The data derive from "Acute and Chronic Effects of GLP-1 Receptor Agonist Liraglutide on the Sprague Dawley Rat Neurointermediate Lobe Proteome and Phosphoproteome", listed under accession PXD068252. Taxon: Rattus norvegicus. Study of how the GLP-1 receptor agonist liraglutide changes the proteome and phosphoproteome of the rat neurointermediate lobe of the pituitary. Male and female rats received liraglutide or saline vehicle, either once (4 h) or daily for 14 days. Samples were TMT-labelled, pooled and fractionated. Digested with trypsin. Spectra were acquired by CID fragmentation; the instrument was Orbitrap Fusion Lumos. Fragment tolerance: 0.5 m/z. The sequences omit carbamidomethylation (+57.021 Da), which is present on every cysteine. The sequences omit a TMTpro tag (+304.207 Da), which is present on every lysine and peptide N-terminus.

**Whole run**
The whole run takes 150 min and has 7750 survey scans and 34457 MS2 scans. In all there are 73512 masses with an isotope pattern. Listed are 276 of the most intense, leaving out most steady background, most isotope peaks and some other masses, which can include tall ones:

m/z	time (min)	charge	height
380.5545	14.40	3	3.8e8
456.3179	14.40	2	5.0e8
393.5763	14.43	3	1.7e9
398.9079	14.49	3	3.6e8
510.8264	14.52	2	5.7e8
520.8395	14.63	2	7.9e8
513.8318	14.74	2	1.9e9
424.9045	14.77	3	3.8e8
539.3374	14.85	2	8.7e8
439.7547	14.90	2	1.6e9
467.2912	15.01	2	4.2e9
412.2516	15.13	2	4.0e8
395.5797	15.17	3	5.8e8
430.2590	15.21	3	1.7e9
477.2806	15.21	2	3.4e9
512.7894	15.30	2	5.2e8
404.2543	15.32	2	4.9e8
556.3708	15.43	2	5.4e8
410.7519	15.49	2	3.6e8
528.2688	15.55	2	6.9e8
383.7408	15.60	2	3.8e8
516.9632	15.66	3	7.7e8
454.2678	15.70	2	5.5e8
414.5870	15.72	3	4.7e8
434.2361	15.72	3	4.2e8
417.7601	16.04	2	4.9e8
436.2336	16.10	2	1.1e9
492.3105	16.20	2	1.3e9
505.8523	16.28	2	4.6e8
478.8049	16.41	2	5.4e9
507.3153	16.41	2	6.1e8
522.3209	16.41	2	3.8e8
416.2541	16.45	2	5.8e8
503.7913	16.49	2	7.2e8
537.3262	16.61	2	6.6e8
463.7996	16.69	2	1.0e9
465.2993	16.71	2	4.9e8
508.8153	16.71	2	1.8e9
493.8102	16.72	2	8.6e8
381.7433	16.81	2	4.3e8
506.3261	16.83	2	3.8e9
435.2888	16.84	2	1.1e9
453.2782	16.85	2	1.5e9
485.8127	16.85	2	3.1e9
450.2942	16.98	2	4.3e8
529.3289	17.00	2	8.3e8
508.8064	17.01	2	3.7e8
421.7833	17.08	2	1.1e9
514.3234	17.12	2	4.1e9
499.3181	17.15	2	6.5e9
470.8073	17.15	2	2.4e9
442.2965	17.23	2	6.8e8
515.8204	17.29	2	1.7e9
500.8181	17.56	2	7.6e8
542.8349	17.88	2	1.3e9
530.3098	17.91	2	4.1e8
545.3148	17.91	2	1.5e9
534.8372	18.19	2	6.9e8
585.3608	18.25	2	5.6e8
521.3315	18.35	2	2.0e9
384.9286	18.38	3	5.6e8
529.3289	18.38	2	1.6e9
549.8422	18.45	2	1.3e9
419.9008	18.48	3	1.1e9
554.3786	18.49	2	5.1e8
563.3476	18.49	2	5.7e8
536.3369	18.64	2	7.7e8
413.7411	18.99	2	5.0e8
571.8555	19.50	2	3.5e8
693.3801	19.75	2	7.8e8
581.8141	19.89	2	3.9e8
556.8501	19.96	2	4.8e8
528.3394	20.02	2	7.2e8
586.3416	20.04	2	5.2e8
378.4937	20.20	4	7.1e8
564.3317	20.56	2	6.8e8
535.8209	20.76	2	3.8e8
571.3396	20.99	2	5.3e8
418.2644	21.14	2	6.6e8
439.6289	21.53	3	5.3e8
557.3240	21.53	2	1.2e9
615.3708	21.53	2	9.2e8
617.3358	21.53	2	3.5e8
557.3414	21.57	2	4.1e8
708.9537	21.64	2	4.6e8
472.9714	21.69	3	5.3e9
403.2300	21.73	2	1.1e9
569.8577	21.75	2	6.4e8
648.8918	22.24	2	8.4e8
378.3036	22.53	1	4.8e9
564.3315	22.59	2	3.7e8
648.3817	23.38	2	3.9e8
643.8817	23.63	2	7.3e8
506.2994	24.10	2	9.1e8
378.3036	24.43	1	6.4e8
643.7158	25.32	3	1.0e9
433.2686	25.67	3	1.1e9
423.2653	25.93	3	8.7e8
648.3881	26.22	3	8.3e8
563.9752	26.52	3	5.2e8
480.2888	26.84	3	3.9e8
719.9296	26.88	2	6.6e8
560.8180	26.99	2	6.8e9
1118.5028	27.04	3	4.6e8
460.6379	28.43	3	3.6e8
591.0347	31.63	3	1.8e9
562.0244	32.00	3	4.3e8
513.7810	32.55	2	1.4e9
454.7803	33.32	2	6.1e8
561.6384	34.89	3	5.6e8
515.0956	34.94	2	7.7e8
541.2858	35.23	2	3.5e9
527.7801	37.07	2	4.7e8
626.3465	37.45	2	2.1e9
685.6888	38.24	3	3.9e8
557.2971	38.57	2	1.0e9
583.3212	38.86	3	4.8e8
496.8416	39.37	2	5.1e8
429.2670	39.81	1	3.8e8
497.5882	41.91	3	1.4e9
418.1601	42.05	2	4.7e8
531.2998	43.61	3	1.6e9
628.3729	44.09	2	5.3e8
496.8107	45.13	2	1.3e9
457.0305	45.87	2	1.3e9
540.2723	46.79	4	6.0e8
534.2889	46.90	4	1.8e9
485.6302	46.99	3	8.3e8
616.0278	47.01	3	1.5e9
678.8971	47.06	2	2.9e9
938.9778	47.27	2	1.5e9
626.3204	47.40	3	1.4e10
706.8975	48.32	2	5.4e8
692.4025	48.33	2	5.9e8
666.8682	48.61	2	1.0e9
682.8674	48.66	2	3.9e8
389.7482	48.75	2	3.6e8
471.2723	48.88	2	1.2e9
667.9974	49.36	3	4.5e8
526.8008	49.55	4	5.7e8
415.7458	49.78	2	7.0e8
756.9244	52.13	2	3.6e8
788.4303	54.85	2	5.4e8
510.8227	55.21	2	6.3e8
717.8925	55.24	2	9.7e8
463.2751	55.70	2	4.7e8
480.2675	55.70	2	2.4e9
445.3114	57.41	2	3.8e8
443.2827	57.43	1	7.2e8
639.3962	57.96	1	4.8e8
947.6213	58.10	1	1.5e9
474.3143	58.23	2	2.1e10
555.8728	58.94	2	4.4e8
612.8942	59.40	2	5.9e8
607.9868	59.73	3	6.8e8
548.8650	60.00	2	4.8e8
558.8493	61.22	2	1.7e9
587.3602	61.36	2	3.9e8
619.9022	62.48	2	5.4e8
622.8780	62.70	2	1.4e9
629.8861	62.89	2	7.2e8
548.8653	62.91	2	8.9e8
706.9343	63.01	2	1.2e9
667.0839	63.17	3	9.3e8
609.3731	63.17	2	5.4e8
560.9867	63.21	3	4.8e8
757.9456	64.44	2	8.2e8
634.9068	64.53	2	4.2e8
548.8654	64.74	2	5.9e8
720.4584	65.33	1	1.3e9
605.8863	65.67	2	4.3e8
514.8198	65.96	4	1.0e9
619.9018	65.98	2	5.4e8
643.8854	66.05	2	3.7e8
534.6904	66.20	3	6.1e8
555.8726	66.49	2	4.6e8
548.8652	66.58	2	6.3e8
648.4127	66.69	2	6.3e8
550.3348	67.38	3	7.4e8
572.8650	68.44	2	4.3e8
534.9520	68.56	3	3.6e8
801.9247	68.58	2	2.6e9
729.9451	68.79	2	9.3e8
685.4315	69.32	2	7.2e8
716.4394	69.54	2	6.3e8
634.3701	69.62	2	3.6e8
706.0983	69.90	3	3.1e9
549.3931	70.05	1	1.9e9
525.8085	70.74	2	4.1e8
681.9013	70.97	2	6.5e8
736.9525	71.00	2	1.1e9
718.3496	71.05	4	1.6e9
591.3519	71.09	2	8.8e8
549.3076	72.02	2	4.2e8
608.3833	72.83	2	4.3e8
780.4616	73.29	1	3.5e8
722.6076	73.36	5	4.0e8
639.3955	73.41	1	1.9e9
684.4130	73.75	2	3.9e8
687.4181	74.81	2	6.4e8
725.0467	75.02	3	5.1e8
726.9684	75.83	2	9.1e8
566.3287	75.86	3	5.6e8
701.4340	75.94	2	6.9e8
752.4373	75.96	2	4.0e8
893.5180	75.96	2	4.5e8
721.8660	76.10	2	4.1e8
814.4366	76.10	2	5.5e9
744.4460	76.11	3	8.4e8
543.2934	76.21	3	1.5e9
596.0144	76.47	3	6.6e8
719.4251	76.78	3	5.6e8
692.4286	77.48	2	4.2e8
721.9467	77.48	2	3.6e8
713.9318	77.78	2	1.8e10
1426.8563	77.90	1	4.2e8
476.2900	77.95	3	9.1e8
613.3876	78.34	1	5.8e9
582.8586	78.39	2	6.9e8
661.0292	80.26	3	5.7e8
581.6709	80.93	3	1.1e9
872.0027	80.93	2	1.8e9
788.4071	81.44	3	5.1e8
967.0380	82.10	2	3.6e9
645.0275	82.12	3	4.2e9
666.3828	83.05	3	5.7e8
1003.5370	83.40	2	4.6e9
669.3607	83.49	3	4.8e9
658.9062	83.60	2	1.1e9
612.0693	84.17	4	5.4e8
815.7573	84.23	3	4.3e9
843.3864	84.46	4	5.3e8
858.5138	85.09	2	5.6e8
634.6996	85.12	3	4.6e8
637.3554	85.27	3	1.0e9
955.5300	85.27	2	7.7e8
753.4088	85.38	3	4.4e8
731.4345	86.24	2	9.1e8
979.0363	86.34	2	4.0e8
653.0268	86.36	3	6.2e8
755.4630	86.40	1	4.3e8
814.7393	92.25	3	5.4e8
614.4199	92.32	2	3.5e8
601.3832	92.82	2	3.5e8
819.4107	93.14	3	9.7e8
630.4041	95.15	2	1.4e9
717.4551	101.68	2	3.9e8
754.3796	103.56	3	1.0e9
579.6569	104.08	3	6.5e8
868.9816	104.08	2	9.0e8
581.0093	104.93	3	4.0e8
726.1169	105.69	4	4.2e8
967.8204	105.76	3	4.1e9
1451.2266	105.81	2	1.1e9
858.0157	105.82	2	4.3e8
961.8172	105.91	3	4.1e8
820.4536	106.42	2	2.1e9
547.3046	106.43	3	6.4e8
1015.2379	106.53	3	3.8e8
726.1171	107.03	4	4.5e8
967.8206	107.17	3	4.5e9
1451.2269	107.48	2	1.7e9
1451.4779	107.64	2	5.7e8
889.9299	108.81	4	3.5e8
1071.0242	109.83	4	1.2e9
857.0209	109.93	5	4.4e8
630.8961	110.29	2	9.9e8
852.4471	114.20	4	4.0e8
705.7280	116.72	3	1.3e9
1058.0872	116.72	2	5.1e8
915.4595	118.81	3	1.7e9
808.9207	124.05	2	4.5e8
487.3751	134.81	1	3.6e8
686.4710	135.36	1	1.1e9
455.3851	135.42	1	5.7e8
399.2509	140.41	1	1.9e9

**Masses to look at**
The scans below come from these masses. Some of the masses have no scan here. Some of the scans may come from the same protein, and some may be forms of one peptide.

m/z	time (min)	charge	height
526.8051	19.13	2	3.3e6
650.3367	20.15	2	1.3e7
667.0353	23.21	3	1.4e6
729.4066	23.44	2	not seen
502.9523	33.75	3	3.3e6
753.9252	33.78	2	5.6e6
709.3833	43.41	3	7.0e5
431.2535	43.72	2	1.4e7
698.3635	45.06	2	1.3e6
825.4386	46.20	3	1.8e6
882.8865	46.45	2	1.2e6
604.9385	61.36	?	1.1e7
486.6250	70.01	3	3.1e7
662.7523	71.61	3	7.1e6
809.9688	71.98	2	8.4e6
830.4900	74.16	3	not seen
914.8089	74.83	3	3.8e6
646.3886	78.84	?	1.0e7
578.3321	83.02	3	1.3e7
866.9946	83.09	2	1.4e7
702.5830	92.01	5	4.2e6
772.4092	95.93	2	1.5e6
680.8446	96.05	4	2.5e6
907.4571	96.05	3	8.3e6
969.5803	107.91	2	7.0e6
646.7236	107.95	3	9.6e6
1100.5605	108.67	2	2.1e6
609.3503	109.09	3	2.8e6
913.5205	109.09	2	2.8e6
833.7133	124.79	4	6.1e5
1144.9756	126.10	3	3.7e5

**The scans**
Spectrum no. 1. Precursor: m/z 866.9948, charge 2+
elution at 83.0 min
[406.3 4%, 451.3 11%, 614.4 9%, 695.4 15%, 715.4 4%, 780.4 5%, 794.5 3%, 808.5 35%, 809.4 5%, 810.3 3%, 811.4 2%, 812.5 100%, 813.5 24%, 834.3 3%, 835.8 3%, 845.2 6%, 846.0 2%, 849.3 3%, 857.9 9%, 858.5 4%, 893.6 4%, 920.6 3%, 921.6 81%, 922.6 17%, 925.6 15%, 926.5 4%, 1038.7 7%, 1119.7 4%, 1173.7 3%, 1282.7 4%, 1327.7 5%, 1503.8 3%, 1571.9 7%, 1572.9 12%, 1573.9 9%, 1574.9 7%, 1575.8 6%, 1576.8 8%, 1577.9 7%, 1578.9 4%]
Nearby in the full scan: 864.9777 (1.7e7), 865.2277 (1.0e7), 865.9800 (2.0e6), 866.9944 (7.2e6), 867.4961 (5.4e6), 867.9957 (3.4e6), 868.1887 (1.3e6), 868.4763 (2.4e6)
Assigned peaks: 451.3 y1 +K, 614.4 y2 +Y, 715.4 y3 +T, 812.5 y4 +P, 925.6 y5 +L, 1038.7 y6 +L, 1327.7 y8 +CE, 406.3 b1 +T, 695.4 b3 +CE, 808.5 b4 +L, 921.6 b5 +L, 1119.7 b7 +PT, 1282.7 b8 +Y, 794.5 y4-H2O, 780.4 a4, 893.6 a5, 857.9 precursor-H2O²⁺, 809.4 b4 isotope, 813.5 y4 isotope, 922.6 b5 isotope, 926.5 y5 isotope
ID: TCELLPTYK
Confidence: 99%
Protein: Serpin family B member 9 (Serpinb9, A0A8I6A0T8)

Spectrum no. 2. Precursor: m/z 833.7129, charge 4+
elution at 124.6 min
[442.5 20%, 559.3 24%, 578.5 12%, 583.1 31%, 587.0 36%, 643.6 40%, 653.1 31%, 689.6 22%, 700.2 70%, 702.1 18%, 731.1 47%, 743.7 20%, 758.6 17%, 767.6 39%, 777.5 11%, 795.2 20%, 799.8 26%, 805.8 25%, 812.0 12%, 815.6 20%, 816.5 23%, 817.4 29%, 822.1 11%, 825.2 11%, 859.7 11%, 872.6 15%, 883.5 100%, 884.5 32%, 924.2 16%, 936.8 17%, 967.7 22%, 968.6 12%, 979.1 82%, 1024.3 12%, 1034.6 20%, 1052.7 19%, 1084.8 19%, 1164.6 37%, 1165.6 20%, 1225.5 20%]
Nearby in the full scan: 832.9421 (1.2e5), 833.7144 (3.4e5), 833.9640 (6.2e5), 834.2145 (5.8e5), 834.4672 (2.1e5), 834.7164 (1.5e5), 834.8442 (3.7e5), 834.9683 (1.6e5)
Assigned peaks: 559.3 y5, 883.5 y8 +PVQ, 442.5 y8²⁺, 1164.6 y11 +PAL, 583.1 y11²⁺, 731.1 y14²⁺ +PAQ, 795.2 y15²⁺ +Q, 859.7 y16²⁺ +E, 924.2 y17²⁺ +E, 967.7 y18²⁺ +S, 1024.3 y19²⁺ +I, 758.6 b4, 815.6 b5 +G, 587.0 b8²⁺ +PIM(ox), 643.6 b9²⁺ +L, 700.2 b10²⁺ +I, 743.7 b11²⁺ +S, 936.8 b14²⁺ +EEQ, 1084.8 b17²⁺ +PAQ, 1225.5 b20²⁺ +PAL, 884.5 y8 isotope, 1165.6 y11 isotope
ID: IINLGPIM(ox)LISEEQPAQPALPVQPEGTR
Confidence: 90%
Protein: Type 2 phosphatidylinositol 4,5-bisphosphate 4-phosphatase (Pip4p2, Q4V888)

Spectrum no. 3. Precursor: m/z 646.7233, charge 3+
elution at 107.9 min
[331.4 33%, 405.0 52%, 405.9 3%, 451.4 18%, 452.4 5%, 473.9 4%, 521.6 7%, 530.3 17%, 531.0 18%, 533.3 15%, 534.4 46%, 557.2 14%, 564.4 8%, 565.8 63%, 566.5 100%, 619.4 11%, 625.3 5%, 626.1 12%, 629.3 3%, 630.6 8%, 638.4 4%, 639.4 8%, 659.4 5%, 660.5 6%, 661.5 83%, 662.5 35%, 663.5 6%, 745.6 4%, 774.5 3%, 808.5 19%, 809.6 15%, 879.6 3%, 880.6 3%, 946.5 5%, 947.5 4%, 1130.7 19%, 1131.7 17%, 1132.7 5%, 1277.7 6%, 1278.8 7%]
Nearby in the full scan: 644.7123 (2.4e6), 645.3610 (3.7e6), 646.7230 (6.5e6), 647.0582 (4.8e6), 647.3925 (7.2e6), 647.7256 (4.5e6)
Assigned peaks: 451.4 y1 +K, 564.4 y2 +L, 661.5 y3 +P, 331.4 y3²⁺, 808.5 y4 +F, 405.0 y4²⁺, 879.6 y5 +A, 659.4 b4, 774.5 b5 +D, 946.5 b7 +N(deam)G, 473.9 b7²⁺, 530.3 b8²⁺ +L, 1130.7 b9 +A, 565.8 b9²⁺, 1277.7 b10 +F, 639.4 b10²⁺, 630.6 b10-H2O²⁺, 452.4 y1 isotope, 662.5 y3 isotope, 947.5 b7 isotope, 1131.7 b9 isotope
ID: VAAIDN(deam)GLAFPLK
Confidence: 95%
Protein: Phosphatidylinositol 4-kinase type 2-alpha (Pi4k2a, Q99M64)

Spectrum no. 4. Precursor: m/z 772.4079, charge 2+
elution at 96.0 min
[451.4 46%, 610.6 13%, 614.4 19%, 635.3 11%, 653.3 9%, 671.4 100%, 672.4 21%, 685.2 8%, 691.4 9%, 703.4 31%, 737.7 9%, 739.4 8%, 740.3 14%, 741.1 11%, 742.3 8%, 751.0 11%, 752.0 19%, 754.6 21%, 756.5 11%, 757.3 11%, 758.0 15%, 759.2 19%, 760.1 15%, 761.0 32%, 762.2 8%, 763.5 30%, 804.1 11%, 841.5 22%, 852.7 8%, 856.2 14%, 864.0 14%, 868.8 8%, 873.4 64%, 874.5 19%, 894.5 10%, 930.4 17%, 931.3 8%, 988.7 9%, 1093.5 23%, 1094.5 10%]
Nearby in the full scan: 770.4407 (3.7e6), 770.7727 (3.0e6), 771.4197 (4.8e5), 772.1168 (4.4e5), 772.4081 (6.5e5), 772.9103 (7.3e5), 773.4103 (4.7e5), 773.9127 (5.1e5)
Assigned peaks: 451.4 y1 +K, 614.4 y2 +Y, 671.4 y3 +G, 685.2 b3 +YGC, 873.4 b5 +TS, 930.4 b6 +G, 1093.5 b7 +Y, 763.5 precursor-H2O²⁺, 672.4 y3 isotope, 874.5 b5 isotope, 931.3 b6 isotope, 1094.5 b7 isotope
ID: YGCTSGYK
Confidence: 95%
Protein: Coagulation factor XIII B chain (F13b, B1H260)

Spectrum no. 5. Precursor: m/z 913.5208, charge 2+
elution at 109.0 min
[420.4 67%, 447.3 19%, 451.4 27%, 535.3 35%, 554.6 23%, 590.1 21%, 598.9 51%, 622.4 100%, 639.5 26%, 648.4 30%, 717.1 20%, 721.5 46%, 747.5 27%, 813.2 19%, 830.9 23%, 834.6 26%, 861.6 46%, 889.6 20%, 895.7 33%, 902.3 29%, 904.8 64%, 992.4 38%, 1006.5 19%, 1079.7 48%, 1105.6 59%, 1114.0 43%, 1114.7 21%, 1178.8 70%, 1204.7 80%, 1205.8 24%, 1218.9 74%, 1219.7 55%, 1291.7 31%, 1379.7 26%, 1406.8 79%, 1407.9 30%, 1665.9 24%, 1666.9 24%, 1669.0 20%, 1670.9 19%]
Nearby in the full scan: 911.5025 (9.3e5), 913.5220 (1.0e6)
Assigned peaks: 451.4 y1 +K, 622.4 y3 +GN, 721.5 y4 +V, 834.6 y5 +L, 1079.7 y7 +NM, 1178.8 y8 +V, 590.1 y8²⁺, 1291.7 y9 +I, 1406.8 y10 +D, 420.4 b1 +N(deam), 535.3 b2 +D, 648.4 b3 +I, 747.5 b4 +V, 861.6 b5 +N, 992.4 b6 +M, 1105.6 b7 +L, 1204.7 b8 +V, 904.8 precursor-H2O²⁺, 1205.8 b8 isotope, 1407.9 y10 isotope
ID: N(deam)DIVNMLVGNK
Confidence: 99%
Protein: Ras-related protein Rab-18 (Rab18, Q5EB77)

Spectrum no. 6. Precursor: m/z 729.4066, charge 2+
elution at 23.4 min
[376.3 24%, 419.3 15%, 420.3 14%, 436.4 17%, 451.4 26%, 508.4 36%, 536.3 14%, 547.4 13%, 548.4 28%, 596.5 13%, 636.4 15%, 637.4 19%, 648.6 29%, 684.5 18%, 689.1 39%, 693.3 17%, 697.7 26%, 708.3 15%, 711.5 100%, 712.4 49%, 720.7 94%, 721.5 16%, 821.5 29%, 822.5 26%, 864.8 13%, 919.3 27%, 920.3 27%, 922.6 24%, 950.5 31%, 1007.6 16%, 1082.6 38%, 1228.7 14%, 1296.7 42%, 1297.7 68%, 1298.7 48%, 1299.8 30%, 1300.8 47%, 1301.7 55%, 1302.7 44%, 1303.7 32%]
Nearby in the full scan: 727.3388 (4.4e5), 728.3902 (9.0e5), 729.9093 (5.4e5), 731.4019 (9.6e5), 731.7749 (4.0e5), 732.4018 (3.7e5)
Assigned peaks: 451.4 y1 +K, 508.4 y2 +G, 636.4 y3 +Q, 821.5 y5 +GQ, 922.6 y6 +T, 1082.6 y7 +C, 376.3 b1 +A, 536.3 b2 +C, 637.4 b3 +T, 822.5 b5 +GQ, 950.5 b6 +Q, 1007.6 b7 +G, 720.7 precursor-H2O²⁺
ID: ACTGQQGK
Confidence: 99%
Protein: ubiquitinyl hydrolase 1 (Usp31, D3ZU27)

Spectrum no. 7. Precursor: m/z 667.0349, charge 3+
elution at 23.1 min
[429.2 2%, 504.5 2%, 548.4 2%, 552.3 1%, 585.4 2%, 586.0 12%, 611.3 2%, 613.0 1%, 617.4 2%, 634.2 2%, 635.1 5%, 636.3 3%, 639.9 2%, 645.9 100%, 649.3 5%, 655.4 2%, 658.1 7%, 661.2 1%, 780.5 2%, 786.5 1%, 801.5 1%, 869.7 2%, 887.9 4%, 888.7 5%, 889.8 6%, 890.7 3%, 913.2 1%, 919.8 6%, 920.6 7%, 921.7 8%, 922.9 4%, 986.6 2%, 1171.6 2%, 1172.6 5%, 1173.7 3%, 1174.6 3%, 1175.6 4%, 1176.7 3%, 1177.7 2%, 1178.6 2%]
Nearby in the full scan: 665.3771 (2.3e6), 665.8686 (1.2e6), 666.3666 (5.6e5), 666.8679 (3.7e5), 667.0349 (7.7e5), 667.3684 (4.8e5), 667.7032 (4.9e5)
Assigned peaks: 617.4 y5
ID: KM(ox)EGQSPQQVSR
Confidence: 80%
Protein: Tax1-binding protein 1 homolog (Tax1bp1, Q66HA4), if the peptide is right

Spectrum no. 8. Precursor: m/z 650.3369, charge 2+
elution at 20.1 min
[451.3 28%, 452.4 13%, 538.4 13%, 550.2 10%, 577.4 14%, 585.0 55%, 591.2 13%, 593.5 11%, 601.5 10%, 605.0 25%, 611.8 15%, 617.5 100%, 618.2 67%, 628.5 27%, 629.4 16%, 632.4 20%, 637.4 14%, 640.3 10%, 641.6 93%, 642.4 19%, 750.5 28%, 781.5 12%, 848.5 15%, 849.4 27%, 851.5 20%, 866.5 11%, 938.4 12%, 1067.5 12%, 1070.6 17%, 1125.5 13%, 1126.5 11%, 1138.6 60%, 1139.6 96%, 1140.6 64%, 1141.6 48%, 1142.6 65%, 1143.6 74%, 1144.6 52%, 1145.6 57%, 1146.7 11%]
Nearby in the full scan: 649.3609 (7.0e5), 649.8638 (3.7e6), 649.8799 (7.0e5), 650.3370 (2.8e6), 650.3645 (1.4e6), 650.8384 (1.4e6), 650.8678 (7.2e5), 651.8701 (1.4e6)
Assigned peaks: 550.2 y4, 938.4 y8, 637.4 b4, 750.5 b5 +I, 1125.5 b8 +TCN, 851.5 y7 or b6, 641.6 precursor-H2O²⁺, 1126.5 b8 isotope
ID: GSSTITCNR
Confidence: 90%
Protein: Coagulation factor XIII B chain (F13b, B1H260)

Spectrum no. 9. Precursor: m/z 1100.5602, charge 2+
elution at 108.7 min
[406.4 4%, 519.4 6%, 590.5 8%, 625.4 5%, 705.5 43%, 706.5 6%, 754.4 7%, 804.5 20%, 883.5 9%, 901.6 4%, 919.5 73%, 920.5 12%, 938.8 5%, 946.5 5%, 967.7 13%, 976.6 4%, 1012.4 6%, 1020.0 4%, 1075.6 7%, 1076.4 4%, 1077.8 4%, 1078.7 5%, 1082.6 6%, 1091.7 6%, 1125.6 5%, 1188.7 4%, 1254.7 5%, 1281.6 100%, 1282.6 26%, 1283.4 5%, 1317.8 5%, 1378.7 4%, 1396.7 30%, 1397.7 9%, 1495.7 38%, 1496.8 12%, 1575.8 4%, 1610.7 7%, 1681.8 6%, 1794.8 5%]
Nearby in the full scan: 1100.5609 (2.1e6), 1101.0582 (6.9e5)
Assigned peaks: 625.4 y5, 754.4 y6 +E, 883.5 y7 +E, 1012.4 y8 +E, 1125.6 y9 +I, 1281.6 y11 +GV, 1396.7 y12 +N(deam), 1495.7 y13 +V, 1610.7 y14 +D, 1681.8 y15 +A, 1794.8 y16 +L, 406.4 b1 +T, 519.4 b2 +L, 590.5 b3 +A, 705.5 b4 +D, 804.5 b5 +V, 919.5 b6 +N(deam), 976.6 b7 +G, 1075.6 b8 +V, 1188.7 b9 +I, 1317.8 b10 +E, 1575.8 b12 +EE, 1378.7 y12-H2O, 901.6 b6-H2O, 1091.7 precursor-H2O²⁺, 706.5 b4 isotope, 920.5 b6 isotope, 1076.4 b8 isotope, 1282.6 y11 isotope, 1397.7 y12 isotope, 1496.8 y13 isotope
ID: TLADVN(deam)GVIEEEFTMAR
Confidence: 99%
Protein: Kinesin heavy chain isoform 5C (Kif5c, P56536)

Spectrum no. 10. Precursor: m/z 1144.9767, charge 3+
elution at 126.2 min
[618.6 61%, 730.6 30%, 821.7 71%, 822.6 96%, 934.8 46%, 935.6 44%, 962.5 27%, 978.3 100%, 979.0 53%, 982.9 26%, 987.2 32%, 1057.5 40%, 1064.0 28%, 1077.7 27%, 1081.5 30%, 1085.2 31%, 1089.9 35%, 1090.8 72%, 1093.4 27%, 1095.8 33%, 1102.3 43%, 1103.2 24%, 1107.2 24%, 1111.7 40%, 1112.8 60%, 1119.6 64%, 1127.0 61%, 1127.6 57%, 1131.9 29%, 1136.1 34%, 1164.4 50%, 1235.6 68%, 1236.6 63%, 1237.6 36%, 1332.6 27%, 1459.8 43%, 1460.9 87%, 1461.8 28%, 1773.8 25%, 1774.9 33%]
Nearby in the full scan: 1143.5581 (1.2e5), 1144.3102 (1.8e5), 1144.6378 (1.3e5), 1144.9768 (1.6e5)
Assigned peaks: none made
ID: no peptide assigned

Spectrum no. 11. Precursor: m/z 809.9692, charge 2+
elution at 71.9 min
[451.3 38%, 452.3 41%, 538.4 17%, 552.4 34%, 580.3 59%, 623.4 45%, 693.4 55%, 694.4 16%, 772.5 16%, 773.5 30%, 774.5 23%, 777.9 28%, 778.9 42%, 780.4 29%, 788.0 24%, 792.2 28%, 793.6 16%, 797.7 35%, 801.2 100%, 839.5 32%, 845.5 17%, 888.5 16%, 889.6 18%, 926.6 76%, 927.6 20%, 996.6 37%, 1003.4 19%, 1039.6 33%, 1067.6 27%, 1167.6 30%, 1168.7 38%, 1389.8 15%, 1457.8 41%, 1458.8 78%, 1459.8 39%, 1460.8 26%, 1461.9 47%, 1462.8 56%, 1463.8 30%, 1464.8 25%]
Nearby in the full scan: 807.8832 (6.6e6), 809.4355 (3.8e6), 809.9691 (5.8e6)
Assigned peaks: 451.3 y1 +K, 623.4 y3 +AT, 839.5 y5 +SE, 926.6 y6 +S, 1039.6 y7 +I, 1167.6 y8 +Q, 452.3 b1 +F, 580.3 b2 +Q, 693.4 b3 +I, 780.4 b4 +S, 996.6 b6 +SE, 1067.6 b7 +A, 1168.7 b8 +T, 552.4 y2 or a2, 801.2 precursor-H2O²⁺, 694.4 b3 isotope, 927.6 y6 isotope
ID: FQISSEATK
Confidence: 99%
Protein: Glucosidase, alpha; neutral C (Ganc, D4A7G5)

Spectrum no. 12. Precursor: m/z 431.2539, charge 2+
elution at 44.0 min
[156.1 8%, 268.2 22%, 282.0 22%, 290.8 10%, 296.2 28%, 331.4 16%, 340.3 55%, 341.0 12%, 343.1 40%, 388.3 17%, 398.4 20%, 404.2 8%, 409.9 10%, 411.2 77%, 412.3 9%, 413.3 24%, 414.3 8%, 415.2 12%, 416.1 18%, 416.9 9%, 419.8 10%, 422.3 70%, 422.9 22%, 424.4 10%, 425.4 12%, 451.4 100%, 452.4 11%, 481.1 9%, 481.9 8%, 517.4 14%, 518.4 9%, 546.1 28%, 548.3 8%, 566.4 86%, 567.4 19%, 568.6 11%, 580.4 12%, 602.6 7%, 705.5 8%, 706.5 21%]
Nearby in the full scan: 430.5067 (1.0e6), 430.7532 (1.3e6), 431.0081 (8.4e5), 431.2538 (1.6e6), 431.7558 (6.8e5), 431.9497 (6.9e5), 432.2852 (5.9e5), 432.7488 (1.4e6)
Assigned peaks: none made
ID: unidentified

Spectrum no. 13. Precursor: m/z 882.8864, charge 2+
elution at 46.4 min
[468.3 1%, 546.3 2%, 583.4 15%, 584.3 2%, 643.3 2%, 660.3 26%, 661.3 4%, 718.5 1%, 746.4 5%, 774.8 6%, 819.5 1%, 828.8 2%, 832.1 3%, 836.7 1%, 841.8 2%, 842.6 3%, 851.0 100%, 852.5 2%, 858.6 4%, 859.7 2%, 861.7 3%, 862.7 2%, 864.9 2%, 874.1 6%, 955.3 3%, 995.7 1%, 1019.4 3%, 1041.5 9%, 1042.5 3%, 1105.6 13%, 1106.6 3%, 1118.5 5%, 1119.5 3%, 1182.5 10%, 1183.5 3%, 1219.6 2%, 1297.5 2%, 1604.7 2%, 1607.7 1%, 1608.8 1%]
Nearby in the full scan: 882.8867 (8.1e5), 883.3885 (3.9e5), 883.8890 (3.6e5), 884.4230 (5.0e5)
Assigned peaks: 546.3 y4, 660.3 y5 +N, 1019.4 y8 +PM(ox)D, 1182.5 y9 +Y, 468.3 b1 +Y, 583.4 b2 +D, 746.4 b3 +Y, 1105.6 b6 +PM(ox)D, 1219.6 b7 +N, 718.5 a3, 874.1 precursor-H2O²⁺, 584.3 b2 isotope, 661.3 y5 isotope, 1106.6 b6 isotope, 1183.5 y9 isotope
ID: YDYPM(ox)DNPNCR
Confidence: 99%
Protein: Phosphatidylinositol 4-kinase type 2-alpha (Pi4k2a, Q99M64)

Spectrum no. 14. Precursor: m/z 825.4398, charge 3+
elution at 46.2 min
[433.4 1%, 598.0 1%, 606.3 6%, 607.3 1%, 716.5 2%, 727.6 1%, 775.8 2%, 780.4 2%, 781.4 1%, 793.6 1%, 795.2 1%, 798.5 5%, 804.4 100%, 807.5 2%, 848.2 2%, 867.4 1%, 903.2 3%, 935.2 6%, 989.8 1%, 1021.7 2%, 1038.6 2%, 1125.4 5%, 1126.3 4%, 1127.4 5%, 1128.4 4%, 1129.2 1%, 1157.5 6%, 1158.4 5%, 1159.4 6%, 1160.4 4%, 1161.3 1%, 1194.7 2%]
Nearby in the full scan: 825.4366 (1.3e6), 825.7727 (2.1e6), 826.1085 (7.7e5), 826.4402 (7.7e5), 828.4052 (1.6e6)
Assigned peaks: 606.3 y5, 1038.6 y6 +K, 1194.7 y8 +GV, 848.2 y13²⁺, 433.4 b1 +Q, 780.4 b4 +M(ox)AE, 935.2 b12²⁺, 607.3 y5 isotope, 781.4 b4 isotope
ID: QM(ox)AEIQSTAGVKPSCSR
Confidence: 90%
Protein: Neurexin-1 (Nrxn1, Q63372)

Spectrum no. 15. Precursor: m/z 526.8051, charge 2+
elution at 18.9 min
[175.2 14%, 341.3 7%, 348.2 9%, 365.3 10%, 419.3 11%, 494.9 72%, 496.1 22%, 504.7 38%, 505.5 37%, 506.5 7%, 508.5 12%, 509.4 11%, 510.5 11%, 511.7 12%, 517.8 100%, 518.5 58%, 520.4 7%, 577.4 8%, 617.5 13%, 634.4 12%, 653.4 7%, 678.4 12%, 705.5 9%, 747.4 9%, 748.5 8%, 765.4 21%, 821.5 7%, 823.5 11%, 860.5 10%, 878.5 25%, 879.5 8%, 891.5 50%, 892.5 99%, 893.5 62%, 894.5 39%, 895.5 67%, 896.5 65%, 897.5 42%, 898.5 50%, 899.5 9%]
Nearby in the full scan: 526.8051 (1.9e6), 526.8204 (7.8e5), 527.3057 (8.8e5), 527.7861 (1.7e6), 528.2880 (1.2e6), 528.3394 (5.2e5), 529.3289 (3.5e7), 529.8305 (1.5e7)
Assigned peaks: 175.2 y1 +R, 634.4 y6, 419.3 b1 +N, 520.4 b2 +T, 577.4 b3 +G, 678.4 b4 +T, 765.4 b5 +S, 878.5 b6 +L, 747.4 b5-H2O, 860.5 b6-H2O, 517.8 precursor-H2O²⁺, 879.5 b6 isotope
ID: NTGTSLR
Confidence: 99%
Protein: Threonine synthase-like 1 (Thnsl1, E9PTK4)

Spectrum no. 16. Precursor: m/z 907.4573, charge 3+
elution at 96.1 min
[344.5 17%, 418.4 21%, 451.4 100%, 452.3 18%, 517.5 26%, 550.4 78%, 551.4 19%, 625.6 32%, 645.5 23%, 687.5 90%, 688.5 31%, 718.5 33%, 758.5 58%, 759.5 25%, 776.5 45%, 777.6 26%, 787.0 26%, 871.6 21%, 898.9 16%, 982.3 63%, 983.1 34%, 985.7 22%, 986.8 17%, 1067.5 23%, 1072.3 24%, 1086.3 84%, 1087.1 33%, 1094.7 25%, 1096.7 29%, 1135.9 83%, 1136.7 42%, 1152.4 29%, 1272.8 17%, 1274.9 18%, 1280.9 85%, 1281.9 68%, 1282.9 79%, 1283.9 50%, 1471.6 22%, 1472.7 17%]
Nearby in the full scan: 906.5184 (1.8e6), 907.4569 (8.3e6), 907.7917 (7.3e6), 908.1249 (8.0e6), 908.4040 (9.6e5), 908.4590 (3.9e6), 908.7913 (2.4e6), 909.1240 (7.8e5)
Assigned peaks: 451.4 y1 +K, 550.4 y2 +V, 687.5 y3 +H, 344.5 y3²⁺, 758.5 y4 +A, 871.6 y5 +L, 985.7 y6 +N, 625.6 y8²⁺ +TY, 1152.4 y16²⁺, 418.4 b1 +L, 517.5 b2 +V, 645.5 b3 +Q, 776.5 b4 +M, 1067.5 b6 +MC, 1471.6 b9 +CED, 787.0 b10²⁺ +T, 982.3 b13²⁺ +YNL, 1086.3 b15²⁺ +AH, 1135.9 b16²⁺ +V, 452.3 y1 isotope, 551.4 y2 isotope, 688.5 y3 isotope, 759.5 y4 isotope, 777.6 b4 isotope, 986.8 y6 isotope, 1472.7 b9 isotope
ID: LVQMMCCEDTYNLAHVK
Confidence: 99%
Protein: Serpin family B member 9 (Serpinb9, A0A8I6A0T8)

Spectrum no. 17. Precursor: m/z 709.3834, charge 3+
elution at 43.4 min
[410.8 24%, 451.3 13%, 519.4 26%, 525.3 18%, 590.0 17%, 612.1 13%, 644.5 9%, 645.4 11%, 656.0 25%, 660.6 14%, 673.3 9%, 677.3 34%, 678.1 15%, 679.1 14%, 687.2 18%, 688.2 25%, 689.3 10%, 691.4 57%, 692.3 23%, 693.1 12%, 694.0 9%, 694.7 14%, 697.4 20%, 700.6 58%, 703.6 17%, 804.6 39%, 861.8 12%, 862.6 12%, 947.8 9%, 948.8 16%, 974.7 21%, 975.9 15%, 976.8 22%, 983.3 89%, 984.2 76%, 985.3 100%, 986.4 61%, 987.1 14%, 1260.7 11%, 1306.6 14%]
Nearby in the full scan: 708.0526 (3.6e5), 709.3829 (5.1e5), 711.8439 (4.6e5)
Assigned peaks: 525.3 y6²⁺, 590.0 y7²⁺ +E, 804.6 y11²⁺, 861.8 y12²⁺ +D, 519.4 b2 +VD, 1306.6 b9, 976.8 b12²⁺ +VNK
ID: VDAQTEENDVNKR
Confidence: 98%
Protein: [F-actin]-monooxygenase MICAL2 (Mical2, D4A1F2)

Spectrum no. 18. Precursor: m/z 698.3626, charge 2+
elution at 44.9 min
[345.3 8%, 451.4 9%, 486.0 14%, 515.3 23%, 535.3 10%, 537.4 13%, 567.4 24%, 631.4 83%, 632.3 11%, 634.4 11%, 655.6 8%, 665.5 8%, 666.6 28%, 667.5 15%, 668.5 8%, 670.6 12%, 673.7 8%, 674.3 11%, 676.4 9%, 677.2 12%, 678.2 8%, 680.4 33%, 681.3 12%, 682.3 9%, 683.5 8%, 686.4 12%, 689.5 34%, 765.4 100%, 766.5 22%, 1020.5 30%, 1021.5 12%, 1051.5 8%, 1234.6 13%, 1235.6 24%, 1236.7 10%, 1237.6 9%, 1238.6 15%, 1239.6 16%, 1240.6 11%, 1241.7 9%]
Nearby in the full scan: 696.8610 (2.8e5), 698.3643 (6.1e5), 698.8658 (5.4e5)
Assigned peaks: none made
ID: no confident match

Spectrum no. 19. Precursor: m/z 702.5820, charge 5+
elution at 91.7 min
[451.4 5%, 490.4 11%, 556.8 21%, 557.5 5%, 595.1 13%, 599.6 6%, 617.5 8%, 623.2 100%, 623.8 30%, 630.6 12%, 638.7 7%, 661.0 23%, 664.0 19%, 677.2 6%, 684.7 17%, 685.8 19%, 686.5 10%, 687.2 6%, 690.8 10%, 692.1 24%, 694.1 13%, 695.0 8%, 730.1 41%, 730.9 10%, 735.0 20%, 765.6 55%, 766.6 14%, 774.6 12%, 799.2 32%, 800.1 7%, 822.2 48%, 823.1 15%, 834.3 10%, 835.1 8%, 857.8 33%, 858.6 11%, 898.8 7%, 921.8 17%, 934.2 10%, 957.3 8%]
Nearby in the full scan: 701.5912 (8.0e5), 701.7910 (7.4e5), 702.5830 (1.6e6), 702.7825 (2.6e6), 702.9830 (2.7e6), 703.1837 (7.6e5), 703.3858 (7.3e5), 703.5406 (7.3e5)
Assigned peaks: 630.6 y12²⁺, 730.1 y14²⁺ +AQ, 765.6 y15²⁺ +A, 822.2 y16²⁺ +L, 857.8 y17²⁺ +A, 921.8 y18²⁺ +Q, 638.7 y19³⁺ +A, 664.0 b11²⁺, 735.0 b13²⁺ +AA, 799.2 b14²⁺ +Q, 898.8 b16²⁺ +AQ, 934.2 b17²⁺ +A, 557.5 b4-H2O, 686.5 b5-NH3
ID: GAAAQGQTHTVAAQAQALAAQAAVAVHAVQTHR
Confidence: 90%
Protein: Phosphatidylinositol 4-kinase type 2-alpha (Pi4k2a, Q99M64)

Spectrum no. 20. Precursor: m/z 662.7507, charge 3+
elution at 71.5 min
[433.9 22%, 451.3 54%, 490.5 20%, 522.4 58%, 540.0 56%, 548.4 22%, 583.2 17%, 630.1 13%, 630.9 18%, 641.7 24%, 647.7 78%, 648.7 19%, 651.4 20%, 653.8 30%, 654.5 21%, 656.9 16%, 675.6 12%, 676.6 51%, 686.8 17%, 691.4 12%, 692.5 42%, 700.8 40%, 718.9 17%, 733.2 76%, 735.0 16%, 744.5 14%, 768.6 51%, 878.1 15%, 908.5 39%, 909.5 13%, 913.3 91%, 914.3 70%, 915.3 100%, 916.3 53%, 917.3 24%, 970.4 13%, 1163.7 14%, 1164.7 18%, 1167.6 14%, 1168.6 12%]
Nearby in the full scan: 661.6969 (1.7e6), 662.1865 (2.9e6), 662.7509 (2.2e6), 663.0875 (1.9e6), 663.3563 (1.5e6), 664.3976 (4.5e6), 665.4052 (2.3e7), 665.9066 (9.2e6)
Assigned peaks: 451.3 y1 +K, 522.4 y2 +A, 692.5 y4 +GI, 908.5 y6 +SE, 433.9 b2²⁺ +KE, 490.5 b3²⁺ +L, 540.0 b4²⁺ +V, 647.7 b6²⁺ +SE, 676.6 b7²⁺ +G, 733.2 b8²⁺ +I, 768.6 b9²⁺ +A, 656.9 precursor-H2O³⁺, 909.5 y6 isotope
ID: KELVSEGIAK
Confidence: 99%
Protein: Isoaspartyl peptidase/L-asparaginase (Asrgl1, Q8VI04)

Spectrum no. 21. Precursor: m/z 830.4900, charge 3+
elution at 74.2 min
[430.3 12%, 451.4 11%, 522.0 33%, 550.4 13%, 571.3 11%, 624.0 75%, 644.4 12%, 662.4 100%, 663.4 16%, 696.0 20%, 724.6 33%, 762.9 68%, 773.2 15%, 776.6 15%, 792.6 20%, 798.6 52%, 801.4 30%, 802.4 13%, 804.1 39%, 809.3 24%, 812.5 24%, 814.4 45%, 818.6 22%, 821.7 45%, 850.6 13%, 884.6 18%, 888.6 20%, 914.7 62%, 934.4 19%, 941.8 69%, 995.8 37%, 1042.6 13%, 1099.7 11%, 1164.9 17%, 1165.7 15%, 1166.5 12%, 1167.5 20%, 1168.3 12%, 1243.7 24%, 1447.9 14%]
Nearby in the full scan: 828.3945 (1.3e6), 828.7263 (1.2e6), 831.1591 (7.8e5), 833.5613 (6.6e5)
Assigned peaks: 451.4 y1 +K, 662.4 y4 +PGG, 888.6 y6 +PE, 1042.6 y8 +PG, 522.0 y8²⁺, 1099.7 y9 +G, 550.4 y9²⁺, 1243.7 y11 +GS, 850.6 b2 +KL, 624.0 b6²⁺, 696.0 b8²⁺ +GS, 1447.9 b9 +G, 724.6 b9²⁺, 773.2 b10²⁺ +P, 801.4 b11²⁺ +G, 914.7 b13²⁺ +PE, 644.4 y4-H2O, 792.6 b11-H2O²⁺, 663.4 y4 isotope
ID: KLPLADGSGPGPEPGGK
Confidence: 99%
Protein: Calcineurin-binding protein cabin-1 (Cabin1, O88480)

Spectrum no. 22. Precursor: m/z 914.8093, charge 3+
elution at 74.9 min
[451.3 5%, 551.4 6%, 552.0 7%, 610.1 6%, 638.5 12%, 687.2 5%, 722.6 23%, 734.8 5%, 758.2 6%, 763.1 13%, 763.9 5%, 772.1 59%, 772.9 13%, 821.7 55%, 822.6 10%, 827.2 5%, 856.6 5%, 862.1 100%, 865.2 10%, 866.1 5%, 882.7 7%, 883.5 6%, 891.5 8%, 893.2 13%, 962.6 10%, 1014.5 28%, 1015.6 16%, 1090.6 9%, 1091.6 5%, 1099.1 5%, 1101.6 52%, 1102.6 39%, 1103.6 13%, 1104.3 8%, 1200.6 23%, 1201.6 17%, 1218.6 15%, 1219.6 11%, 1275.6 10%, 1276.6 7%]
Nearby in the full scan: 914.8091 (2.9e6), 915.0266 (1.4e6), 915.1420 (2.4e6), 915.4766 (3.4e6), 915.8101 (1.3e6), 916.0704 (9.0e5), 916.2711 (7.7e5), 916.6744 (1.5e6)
Assigned peaks: 451.3 y1 +K, 1014.5 y6, 1101.6 y7 +S, 551.4 y7²⁺, 1200.6 y8 +V, 827.2 y13²⁺, 891.5 b5, 1090.6 b7 +AQ, 1218.6 b8 +Q, 1275.6 b9 +G, 638.5 b9²⁺, 722.6 b11²⁺ +PA, 772.1 b12²⁺ +V, 821.7 b13²⁺ +V, 865.2 b14²⁺ +S, 763.1 y12²⁺ or b12-H2O²⁺, 1015.6 y6 isotope, 1091.6 b7 isotope, 1102.6 y7 isotope, 1219.6 b8 isotope, 1276.6 b9 isotope
ID: QEEEAAQQGPAVVSPTSDYK
Confidence: 90%
Protein: Sperm-associated antigen 7 (Spag7, A6HG90)

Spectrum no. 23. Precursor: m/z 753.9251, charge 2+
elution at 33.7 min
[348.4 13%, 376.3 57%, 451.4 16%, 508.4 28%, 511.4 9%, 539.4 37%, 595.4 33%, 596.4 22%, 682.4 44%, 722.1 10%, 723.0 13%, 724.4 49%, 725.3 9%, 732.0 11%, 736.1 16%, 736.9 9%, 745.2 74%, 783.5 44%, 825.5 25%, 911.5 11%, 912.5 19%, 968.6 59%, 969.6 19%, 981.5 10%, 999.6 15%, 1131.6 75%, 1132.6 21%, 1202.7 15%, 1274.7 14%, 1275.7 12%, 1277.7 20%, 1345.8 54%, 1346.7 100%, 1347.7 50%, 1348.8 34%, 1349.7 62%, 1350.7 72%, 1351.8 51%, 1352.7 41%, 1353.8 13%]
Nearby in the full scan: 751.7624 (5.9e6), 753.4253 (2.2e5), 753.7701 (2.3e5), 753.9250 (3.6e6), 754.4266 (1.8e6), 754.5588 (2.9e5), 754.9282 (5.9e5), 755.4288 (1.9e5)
Assigned peaks: 451.4 y1 +K, 508.4 y2 +G, 595.4 y3 +S, 682.4 y4 +S, 783.5 y5 +T, 911.5 y6 +Q, 968.6 y7 +G, 1131.6 y8 +Y, 376.3 b1 +A, 539.4 b2 +Y, 596.4 b3 +G, 724.4 b4 +Q, 825.5 b5 +T, 912.5 b6 +S, 999.6 b7 +S, 981.5 b7-H2O, 348.4 a1, 511.4 a2, 745.2 precursor-H2O²⁺, 725.3 b4 isotope, 969.6 y7 isotope, 1132.6 y8 isotope
ID: AYGQTSSGK
Confidence: 99%
Protein: Kinesin heavy chain isoform 5C (Kif5c, P56536) (or a close relative)

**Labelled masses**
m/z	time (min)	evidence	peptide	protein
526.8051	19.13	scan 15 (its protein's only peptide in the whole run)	NTGTSLR	Thnsl1 (rests on one peptide)
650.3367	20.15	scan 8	GSSTITCNR	F13b
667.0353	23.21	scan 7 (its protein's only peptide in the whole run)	KM(ox)EGQSPQQVSR (uncertain)	Tax1bp1, if the peptide is right (rests on one peptide)
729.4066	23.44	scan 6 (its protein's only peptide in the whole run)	ACTGQQGK	Usp31 (rests on one peptide)
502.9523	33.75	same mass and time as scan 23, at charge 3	AYGQTSSGK	Kif5c (or a close relative)
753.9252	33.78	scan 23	AYGQTSSGK	Kif5c (or a close relative)
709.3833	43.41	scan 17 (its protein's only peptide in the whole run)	VDAQTEENDVNKR	Mical2 (rests on one peptide)
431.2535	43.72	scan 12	no label	-
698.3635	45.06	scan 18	no label	-
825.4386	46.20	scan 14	QM(ox)AEIQSTAGVKPSCSR	Nrxn1
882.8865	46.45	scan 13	YDYPM(ox)DNPNCR	Pi4k2a
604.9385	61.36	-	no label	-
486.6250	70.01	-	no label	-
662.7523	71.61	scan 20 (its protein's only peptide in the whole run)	KELVSEGIAK	Asrgl1 (rests on one peptide)
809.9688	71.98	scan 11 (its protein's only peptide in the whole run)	FQISSEATK	Ganc (rests on one peptide)
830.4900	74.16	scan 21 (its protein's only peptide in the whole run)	KLPLADGSGPGPEPGGK	Cabin1 (rests on one peptide)
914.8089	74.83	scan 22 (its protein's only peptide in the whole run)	QEEEAAQQGPAVVSPTSDYK	Spag7 (rests on one peptide)
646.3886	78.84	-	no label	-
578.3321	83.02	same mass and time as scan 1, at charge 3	TCELLPTYK	Serpinb9
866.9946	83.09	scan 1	TCELLPTYK	Serpinb9
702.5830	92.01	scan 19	GAAAQGQTHTVAAQAQALAAQAAVAVHAVQTHR	Pi4k2a
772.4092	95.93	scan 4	YGCTSGYK	F13b
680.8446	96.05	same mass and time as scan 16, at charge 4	LVQMMCCEDTYNLAHVK	Serpinb9
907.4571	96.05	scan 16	LVQMMCCEDTYNLAHVK	Serpinb9
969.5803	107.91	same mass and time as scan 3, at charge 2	VAAIDN(deam)GLAFPLK	Pi4k2a
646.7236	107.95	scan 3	VAAIDN(deam)GLAFPLK	Pi4k2a
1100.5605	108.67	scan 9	TLADVN(deam)GVIEEEFTMAR	Kif5c
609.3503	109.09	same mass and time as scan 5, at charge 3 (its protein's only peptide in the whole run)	N(deam)DIVNMLVGNK	Rab18 (rests on one peptide)
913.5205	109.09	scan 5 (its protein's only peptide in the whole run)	N(deam)DIVNMLVGNK	Rab18 (rests on one peptide)
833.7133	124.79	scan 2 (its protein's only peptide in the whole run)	IINLGPIM(ox)LISEEQPAQPALPVQPEGTR	Pip4p2 (rests on one peptide)
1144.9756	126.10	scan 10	no label	-

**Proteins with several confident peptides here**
- Scans 1 and 16: 2 peptides of Serpin family B member 9 (Serpinb9, A0A8I6A0T8). These scans cover residues 119-127 and 216-232 of its 396 residues.
- Scans 3, 13 and 19: 3 peptides of Phosphatidylinositol 4-kinase type 2-alpha (Pi4k2a, Q99M64). These scans cover residues 66-98, 317-327 and 341-353 of its 478 residues.
- Scans 4 and 8: 2 peptides of Coagulation factor XIII B chain (F13b, B1H260). These scans cover residues 116-123 and 372-380 of its 661 residues.
- Scans 9 and 23: 2 peptides of Kinesin heavy chain isoform 5C (Kif5c, P56536). These scans cover residues 84-92 and 571-587 of its 955 residues. 1 of the peptides could also come from a close relative.